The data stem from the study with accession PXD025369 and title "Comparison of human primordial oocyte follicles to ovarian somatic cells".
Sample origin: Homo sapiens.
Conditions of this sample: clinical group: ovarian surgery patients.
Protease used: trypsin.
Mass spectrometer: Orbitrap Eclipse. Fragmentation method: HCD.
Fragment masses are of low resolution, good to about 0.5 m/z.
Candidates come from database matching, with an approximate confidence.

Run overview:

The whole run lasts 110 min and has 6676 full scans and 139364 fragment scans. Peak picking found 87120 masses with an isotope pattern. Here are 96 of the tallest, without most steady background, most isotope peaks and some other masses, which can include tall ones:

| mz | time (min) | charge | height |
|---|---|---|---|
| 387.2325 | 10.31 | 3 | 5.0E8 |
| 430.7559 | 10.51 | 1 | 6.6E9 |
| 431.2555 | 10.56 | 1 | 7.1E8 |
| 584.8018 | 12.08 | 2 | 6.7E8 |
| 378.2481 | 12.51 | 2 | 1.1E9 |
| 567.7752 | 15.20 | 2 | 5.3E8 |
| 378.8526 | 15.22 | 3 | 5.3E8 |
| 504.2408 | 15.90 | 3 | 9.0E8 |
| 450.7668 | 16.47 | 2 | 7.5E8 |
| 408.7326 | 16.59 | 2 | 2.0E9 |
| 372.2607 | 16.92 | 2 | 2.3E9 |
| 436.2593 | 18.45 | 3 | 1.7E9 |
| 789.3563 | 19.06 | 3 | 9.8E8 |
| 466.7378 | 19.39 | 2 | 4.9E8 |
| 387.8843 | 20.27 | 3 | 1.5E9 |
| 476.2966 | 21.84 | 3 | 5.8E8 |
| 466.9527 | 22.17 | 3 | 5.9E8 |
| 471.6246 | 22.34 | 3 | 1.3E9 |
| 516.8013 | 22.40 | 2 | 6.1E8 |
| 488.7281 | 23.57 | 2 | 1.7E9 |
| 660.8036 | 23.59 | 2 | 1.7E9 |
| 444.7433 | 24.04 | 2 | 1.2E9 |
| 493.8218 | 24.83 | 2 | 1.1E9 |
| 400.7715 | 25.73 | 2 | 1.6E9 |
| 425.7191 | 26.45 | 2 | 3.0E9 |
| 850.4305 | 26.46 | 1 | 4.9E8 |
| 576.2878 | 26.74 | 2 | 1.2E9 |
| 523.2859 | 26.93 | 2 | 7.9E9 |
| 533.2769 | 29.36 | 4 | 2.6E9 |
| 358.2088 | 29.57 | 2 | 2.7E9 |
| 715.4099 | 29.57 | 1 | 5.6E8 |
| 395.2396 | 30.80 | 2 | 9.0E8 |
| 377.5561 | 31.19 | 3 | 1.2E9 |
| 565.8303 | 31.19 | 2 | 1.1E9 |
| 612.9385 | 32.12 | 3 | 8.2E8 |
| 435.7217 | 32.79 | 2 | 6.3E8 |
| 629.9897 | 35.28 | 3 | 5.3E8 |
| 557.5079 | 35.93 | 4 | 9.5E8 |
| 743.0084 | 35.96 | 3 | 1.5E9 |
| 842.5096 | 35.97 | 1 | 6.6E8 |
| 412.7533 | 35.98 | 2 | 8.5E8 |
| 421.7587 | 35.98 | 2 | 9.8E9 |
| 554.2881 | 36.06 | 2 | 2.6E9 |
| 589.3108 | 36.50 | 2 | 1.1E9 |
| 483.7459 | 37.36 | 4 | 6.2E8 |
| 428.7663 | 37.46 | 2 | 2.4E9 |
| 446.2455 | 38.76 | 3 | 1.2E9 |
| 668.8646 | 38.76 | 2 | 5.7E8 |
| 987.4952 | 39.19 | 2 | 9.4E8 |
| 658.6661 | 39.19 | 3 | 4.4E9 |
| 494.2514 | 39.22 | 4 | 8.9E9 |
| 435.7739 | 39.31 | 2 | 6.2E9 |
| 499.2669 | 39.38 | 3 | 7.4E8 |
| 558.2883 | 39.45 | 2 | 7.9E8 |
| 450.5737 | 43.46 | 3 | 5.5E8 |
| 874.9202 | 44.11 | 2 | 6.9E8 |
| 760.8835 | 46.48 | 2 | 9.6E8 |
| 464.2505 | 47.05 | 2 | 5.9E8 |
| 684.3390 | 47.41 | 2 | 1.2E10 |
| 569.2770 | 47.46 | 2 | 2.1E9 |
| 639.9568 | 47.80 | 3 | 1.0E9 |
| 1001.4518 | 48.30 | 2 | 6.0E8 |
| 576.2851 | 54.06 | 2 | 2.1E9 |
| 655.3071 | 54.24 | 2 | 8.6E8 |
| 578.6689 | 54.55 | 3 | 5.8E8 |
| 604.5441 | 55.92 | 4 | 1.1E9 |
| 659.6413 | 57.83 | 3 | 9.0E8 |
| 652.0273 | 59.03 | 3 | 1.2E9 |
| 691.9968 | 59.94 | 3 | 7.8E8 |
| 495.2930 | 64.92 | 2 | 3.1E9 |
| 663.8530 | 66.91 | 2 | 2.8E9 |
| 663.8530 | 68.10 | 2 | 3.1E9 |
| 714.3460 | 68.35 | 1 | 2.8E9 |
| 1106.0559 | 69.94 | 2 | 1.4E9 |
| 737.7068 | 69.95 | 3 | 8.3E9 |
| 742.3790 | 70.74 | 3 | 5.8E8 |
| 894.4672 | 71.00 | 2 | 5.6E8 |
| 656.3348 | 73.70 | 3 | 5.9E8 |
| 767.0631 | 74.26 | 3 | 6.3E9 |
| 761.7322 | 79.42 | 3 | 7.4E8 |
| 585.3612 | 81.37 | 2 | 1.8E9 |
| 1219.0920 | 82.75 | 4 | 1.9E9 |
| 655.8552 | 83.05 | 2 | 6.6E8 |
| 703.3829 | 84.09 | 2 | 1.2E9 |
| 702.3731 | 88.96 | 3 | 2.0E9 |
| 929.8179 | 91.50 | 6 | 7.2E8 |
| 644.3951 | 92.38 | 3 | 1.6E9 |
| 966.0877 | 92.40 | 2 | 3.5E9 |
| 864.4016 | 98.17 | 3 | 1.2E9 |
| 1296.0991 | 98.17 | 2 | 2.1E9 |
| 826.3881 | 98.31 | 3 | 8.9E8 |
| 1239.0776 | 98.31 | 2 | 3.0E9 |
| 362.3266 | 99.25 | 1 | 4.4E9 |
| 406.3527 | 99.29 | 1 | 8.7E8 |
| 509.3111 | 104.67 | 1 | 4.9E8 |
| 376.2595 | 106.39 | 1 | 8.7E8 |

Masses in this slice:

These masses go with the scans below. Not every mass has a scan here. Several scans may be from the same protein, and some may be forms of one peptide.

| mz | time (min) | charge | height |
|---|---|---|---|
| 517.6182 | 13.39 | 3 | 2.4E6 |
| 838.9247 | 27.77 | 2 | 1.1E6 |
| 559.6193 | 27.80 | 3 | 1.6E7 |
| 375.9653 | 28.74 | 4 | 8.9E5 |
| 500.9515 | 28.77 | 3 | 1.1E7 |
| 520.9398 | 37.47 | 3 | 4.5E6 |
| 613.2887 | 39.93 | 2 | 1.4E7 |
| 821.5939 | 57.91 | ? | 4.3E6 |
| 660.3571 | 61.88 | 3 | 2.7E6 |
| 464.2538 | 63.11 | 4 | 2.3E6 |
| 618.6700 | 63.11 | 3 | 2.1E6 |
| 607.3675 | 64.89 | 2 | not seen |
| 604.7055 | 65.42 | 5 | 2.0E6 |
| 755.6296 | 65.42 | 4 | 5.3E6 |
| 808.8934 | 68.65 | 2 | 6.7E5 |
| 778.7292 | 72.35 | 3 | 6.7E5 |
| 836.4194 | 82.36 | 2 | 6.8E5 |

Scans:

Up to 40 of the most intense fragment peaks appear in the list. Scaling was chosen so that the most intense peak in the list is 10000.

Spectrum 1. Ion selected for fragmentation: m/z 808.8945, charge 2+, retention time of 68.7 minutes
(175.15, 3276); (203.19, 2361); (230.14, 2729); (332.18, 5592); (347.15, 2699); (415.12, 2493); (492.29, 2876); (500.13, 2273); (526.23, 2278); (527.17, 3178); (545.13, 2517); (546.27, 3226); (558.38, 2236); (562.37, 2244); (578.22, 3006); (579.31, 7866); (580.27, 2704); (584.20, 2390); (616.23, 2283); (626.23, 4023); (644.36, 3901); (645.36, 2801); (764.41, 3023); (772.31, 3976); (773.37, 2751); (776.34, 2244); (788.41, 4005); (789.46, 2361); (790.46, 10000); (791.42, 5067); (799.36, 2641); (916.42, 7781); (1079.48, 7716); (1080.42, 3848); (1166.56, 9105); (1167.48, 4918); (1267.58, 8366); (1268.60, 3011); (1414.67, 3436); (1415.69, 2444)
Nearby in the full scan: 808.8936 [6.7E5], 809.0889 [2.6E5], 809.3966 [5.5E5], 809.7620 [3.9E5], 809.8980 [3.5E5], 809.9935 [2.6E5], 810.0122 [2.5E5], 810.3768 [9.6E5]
Interpretation: TTFTSYQLEELER, probability 99%
Peak labels:
- 1166.56: y9
- 1267.58: y10
- 916.42: y7
- 1079.48: y8
- 332.18: b3-18
- 1167.48: y9 iso1
- 788.41: y6
- 1080.42: y8 iso1
- 1414.67: y11
- 175.15: y1
- 546.27: y4
- 1268.60: y10 iso1
- 1415.69: y11 iso1
- 584.20: y9^2+
- 203.19: b2
- 789.46: y6 iso1

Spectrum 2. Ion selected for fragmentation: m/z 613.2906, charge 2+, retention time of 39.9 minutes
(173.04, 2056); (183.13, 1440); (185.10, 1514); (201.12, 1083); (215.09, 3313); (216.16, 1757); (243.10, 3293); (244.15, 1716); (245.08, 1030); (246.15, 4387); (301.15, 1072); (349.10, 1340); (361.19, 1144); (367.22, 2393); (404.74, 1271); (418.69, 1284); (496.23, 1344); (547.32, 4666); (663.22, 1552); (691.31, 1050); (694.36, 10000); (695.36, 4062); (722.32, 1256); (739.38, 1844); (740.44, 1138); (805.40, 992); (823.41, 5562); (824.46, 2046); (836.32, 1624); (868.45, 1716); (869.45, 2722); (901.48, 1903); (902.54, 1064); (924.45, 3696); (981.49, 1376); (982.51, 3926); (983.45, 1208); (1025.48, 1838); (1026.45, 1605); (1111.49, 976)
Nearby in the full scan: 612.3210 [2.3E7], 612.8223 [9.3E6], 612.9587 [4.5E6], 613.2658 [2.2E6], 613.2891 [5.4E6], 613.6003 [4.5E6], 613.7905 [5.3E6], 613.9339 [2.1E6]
Interpretation: EATTEFSVDAR, probability 95%
Peak labels:
- 694.36: y6
- 823.41: y7
- 547.32: y5
- 246.15: y2
- 695.36: y6 iso1
- 924.45: y8
- 173.04: a2
- 824.46: y7 iso1
- 1025.48: y9
- 183.13: b2-18
- 361.19: y3
- 201.12: b2
- 805.40: y7-18

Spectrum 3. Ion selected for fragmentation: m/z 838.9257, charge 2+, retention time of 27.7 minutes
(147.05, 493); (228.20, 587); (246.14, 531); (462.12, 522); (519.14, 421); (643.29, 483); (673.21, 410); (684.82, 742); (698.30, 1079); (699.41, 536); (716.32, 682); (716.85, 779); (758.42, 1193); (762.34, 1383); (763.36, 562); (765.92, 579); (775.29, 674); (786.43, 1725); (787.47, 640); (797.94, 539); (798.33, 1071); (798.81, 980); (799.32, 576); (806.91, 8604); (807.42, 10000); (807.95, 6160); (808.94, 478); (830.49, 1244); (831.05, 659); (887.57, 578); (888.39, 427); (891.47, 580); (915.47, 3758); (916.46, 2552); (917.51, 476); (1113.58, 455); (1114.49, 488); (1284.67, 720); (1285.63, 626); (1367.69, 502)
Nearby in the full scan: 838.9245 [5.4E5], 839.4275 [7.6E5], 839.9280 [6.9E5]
Interpretation: ARAYGPGIEPTGNM(ox)VK, probability 99%
Peak labels:
- 915.47: b9
- 916.46: b9 iso1
- 786.43: b8
- 762.34: y7
- 758.42: a8
- 1284.67: b13
- 787.47: b8 iso1
- 1285.63: b13 iso1
- 891.47: y8
- 765.92: b15^2+
- 887.57: a9
- 763.36: y7 iso1
- 246.14: y2
- 462.12: b4
- 147.05: y1
- 1113.58: b11
- 519.14: b5
- 673.21: b7

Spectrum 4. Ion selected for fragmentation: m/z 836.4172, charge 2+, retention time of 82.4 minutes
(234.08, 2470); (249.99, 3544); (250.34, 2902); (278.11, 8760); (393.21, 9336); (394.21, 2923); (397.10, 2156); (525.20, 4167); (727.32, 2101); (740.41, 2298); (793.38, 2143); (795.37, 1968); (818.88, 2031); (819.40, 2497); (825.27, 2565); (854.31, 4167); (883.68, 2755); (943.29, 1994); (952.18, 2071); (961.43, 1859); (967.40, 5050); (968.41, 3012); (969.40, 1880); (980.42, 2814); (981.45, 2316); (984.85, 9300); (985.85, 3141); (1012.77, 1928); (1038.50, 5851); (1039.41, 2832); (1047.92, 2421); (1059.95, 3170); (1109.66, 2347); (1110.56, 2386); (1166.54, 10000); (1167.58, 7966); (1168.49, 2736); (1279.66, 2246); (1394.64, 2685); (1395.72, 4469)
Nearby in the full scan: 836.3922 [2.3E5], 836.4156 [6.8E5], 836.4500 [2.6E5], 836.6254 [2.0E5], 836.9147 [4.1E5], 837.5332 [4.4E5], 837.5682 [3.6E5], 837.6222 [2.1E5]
Interpretation: NYDIGAALDTIQYSK, probability 99%
Peak labels:
- 1166.54: y11
- 393.21: b3
- 278.11: b2
- 1167.58: y11 iso1
- 1038.50: y9
- 967.40: y8
- 525.20: y4
- 854.31: y7
- 249.99: a2
- 968.41: y8 iso1
- 394.21: b3 iso1
- 1039.41: y9 iso1
- 1394.64: y13
- 234.08: y2
- 1109.66: y10
- 1279.66: y12
- 397.10: y3

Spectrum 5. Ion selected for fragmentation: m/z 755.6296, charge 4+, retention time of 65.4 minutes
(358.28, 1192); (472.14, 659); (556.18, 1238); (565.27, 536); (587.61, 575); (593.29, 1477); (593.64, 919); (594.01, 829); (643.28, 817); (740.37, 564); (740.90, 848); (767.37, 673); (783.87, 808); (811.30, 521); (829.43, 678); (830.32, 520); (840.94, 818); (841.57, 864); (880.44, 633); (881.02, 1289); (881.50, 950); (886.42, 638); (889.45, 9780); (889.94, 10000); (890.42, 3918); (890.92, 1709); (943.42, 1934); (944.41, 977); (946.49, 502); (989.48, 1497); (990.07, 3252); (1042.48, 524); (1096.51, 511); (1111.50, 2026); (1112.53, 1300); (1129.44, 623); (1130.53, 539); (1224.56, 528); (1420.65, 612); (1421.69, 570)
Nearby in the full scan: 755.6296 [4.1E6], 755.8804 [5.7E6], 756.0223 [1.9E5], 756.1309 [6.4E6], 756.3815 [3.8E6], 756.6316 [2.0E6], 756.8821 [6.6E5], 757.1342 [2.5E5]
Interpretation: HTAM(ox)VSWGGVSIPNSPFRVNVGAGSHPNK, probability 90%
Peak labels:
- 889.94: y17^2+
- 1111.50: b11-18
- 943.42: b9
- 989.48: y19^2+
- 593.29: y17^3+
- 1112.53: b11-18 iso1
- 556.18: b5
- 358.28: y3
- 944.41: b9 iso1
- 840.94: y16^2+
- 643.28: b6
- 783.87: y15^2+
- 829.43: b7
- 767.37: y8
- 472.14: b9^2+
- 886.42: b8
- 880.44: y17-18^2+
- 1129.44: b11
- 740.37: y14^2+
- 1130.53: b11 iso1
- 1224.56: b12-18
- 1042.48: b10
- 811.30: b7-18
- 946.49: y18^2+

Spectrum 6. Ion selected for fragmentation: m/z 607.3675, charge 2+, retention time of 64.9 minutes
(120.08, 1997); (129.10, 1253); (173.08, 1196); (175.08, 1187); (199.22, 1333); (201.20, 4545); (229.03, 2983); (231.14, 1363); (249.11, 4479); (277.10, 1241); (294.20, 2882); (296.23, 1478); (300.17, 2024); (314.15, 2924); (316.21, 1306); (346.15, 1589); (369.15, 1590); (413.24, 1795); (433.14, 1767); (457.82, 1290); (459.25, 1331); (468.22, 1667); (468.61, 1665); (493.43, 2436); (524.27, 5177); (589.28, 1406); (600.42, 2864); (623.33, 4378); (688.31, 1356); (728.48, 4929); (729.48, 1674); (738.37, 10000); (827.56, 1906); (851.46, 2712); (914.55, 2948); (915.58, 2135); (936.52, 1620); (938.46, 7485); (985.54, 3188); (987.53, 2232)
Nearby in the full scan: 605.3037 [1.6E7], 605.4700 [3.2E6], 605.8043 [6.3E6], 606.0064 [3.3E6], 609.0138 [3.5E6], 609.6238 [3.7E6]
Interpretation: DLASVQALLRK, probability 99%
Peak labels:
- 728.48: y6
- 201.20: a2
- 985.54: y9
- 229.03: b2
- 914.55: y8
- 600.42: y5
- 493.43: y9^2+
- 915.58: y8 iso1
- 300.17: b3
- 827.56: y7
- 729.48: y6 iso1
- 468.22: b5-18
- 369.15: b4-18
- 457.82: y8^2+
- 129.10: y1-18

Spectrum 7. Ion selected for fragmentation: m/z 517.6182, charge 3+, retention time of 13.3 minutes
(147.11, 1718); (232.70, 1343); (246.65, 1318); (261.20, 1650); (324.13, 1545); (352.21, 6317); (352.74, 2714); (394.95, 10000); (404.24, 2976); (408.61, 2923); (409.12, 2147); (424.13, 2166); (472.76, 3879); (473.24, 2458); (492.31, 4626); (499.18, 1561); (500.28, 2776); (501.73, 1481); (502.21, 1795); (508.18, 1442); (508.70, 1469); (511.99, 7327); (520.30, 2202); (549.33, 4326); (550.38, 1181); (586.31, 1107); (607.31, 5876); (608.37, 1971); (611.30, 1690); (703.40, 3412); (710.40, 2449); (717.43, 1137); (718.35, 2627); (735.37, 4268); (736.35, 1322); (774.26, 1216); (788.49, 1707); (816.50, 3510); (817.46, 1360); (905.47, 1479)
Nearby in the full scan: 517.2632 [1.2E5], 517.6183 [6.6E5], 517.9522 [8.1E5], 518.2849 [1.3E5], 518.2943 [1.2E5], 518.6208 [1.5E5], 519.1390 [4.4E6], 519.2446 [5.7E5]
Interpretation: VRVHGPGIQSGTTNK, probability 99%
Peak labels:
- 511.99: parent-18^3+
- 352.21: b7^2+
- 607.31: y6
- 492.31: b4
- 549.33: b5
- 735.37: y7
- 472.76: b9^2+
- 816.50: b8
- 703.40: b7
- 408.61: b8^2+
- 520.30: y5
- 608.37: y6 iso1
- 147.11: y1
- 261.20: y2
- 501.73: y10^2+
- 905.47: y9
- 817.46: b8 iso1
- 736.35: y7 iso1
- 246.65: b4^2+
- 550.38: b5 iso1
- 717.43: y14-18^2+ or y7-18
- 586.31: b12-18^2+

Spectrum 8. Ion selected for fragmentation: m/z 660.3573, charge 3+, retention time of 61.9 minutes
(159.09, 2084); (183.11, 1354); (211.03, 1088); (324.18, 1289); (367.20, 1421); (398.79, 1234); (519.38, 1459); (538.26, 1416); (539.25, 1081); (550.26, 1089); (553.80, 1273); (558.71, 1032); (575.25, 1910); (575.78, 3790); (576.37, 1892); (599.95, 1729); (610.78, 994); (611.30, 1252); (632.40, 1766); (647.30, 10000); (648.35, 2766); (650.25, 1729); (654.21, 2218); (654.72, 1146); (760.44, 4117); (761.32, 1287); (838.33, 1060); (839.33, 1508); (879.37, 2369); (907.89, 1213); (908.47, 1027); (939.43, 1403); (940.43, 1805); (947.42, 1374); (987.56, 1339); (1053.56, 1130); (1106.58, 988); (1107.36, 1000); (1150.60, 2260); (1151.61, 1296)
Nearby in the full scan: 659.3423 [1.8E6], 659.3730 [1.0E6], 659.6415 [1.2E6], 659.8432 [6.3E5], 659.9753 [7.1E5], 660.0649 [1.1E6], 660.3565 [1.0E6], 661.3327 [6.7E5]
Interpretation: EHAAQLTQLNILPGTSTGK, probability 90%
Peak labels:
- 647.30: y7
- 760.44: y8
- 648.35: y7 iso1
- 879.37: b8
- 650.25: b6
- 987.56: y10
- 324.18: y7^2+
- 761.32: y8 iso1
- 553.80: b10^2+
- 654.72: parent-18^3+
- 550.26: y6
- 838.33: b16^2+
- 908.47: b18-17^2+ or b18-18^2+
- 610.78: b11^2+
- 1106.58: b10

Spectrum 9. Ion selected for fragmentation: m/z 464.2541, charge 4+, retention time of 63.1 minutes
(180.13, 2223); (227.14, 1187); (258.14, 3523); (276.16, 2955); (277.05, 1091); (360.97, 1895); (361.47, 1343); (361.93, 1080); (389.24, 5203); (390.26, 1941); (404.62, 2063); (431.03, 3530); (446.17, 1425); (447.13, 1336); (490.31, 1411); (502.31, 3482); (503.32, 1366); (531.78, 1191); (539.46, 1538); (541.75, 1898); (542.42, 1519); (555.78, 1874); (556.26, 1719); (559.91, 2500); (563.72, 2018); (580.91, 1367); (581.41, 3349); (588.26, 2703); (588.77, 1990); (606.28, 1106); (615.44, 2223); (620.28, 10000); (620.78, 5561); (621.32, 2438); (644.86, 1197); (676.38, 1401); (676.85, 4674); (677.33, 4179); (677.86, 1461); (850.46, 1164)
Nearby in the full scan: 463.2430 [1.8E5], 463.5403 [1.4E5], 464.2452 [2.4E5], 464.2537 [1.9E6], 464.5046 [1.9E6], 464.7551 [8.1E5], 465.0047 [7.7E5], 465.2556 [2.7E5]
Interpretation: LM(ox)ELHRQWELLLEK, probability 99%
Peak labels:
- 620.28: b9^2+
- 389.24: y3
- 677.33: b10^2+
- 258.14: y2-18
- 502.31: y4
- 581.41: y13^3+
- 276.16: y2
- 615.44: y5
- 555.78: b8^2+
- 676.38: y10^2+

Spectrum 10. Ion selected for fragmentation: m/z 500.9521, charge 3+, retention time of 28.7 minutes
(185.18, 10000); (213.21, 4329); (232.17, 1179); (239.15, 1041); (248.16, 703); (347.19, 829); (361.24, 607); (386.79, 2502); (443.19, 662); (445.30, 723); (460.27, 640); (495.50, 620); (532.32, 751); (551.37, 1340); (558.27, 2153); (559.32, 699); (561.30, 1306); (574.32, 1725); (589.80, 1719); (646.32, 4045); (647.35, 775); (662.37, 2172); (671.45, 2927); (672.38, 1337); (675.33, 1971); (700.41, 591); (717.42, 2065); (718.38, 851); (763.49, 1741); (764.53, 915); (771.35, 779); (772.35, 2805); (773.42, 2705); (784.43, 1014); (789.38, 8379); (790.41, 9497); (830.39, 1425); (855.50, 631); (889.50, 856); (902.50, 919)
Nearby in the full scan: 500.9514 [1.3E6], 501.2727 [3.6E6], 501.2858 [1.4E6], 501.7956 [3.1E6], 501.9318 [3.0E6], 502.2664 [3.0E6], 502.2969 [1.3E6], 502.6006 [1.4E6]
Interpretation: RWSQLLANSAARK, probability 99%
Peak labels:
- 646.32: y6
- 671.45: b5
- 558.27: b4
- 717.42: y7
- 830.39: y8
- 672.38: b5 iso1
- 784.43: b6
- 718.38: y7 iso1
- 647.35: y6 iso1
- 532.32: y5
- 445.30: y4
- 559.32: b4 iso1
- 855.50: b7
- 700.41: y7-17

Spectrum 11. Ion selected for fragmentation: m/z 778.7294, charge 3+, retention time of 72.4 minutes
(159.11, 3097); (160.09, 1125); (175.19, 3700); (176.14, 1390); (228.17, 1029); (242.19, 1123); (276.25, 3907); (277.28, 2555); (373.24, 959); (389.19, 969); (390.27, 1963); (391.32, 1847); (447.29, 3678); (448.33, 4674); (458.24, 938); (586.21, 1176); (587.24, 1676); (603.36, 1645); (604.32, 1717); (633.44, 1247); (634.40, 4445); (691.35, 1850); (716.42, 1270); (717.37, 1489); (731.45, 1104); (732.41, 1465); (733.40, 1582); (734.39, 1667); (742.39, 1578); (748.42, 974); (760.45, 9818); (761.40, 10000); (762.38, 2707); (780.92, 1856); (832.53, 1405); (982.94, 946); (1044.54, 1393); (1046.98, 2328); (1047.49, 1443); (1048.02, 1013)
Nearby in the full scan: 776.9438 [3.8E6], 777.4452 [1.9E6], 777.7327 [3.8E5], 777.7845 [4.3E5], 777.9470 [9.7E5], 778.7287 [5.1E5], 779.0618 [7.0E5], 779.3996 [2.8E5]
Interpretation: LQQLFRDVEDEETWIREK, probability 90%
Peak labels:
- 276.25: y2
- 159.11: Imm-W
- 1046.98: y16^2+
- 603.36: y9^2+
- 717.37: y11^2+
- 832.53: y6
- 242.19: b2
- 731.45: y5
- 982.94: y15^2+

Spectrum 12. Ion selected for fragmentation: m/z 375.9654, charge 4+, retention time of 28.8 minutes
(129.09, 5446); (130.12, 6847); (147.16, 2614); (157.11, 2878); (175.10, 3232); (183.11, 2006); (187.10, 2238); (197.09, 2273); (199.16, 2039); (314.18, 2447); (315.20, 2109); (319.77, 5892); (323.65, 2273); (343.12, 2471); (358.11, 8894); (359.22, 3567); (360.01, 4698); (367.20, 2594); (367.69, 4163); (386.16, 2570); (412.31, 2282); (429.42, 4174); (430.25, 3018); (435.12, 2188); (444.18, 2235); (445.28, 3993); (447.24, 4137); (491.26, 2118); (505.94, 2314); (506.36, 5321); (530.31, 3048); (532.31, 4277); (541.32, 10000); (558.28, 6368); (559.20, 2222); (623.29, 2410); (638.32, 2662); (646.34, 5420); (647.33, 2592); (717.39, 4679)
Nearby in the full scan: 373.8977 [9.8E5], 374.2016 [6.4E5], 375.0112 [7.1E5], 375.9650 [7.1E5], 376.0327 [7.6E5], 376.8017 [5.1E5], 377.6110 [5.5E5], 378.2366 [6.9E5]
Same neutral mass as scan 10, at another charge and at about the same time. Shared peaks include that scan's b4, y4, y5, y6 and y7.
Interpretation: RWSQLLANSAARK, probability 99%
Peak labels:
- 358.11: y10^3+
- 558.28: b4
- 129.09: a1 or y1-18
- 646.34: y6
- 717.39: y7
- 532.31: y5
- 445.28: y4
- 147.16: y1
- 647.33: y6 iso1
- 343.12: b2
- 323.65: y6^2+
- 559.20: b4 iso1

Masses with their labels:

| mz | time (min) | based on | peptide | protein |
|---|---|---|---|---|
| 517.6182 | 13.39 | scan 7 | VRVHGPGIQSGTTNK | FLNA |
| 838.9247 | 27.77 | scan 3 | ARAYGPGIEPTGNM(ox)VK | FLNA |
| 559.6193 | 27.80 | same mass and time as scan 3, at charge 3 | ARAYGPGIEPTGNM(ox)VK | FLNA |
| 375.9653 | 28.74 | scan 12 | RWSQLLANSAARK | SPTAN1 |
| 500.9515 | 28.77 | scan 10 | RWSQLLANSAARK | SPTAN1 |
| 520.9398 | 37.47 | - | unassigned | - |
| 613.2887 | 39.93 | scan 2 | EATTEFSVDAR | FLNA |
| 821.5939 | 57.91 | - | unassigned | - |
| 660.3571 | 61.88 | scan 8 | EHAAQLTQLNILPGTSTGK | ARX |
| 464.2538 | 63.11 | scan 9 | LM(ox)ELHRQWELLLEK | SPTAN1 |
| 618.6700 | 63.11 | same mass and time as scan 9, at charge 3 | LM(ox)ELHRQWELLLEK | SPTAN1 |
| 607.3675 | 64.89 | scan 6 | DLASVQALLRK | SPTAN1 |
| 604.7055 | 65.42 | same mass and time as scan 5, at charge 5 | HTAM(ox)VSWGGVSIPNSPFRVNVGAGSHPNK | FLNA |
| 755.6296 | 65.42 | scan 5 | HTAM(ox)VSWGGVSIPNSPFRVNVGAGSHPNK | FLNA |
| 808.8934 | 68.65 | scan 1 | TTFTSYQLEELER | ARX |
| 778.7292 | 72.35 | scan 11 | LQQLFRDVEDEETWIREK | SPTAN1 |
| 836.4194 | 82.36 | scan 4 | NYDIGAALDTIQYSK | SQSTM1 |

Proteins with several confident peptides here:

- Scans 1 and 8: 2 peptides of Homeobox protein ARX (ARX, Q96QS3). These scans cover residues 333-345 and 541-559 of its 562 residues.
- Scans 2, 3, 5 and 7: 4 peptides of Filamin-A (FLNA, P21333). These scans cover residues 284-299, 743-771, 1273-1283 and 1358-1372 of its 2647 residues.
- Scans 6, 9, 10, 11 and 12: 4 peptides of Spectrin alpha chain, non-erythrocytic 1 (SPTAN1, Q13813). These scans cover residues 124-137, 286-296, 786-803 and 2064-2076 of its 2472 residues.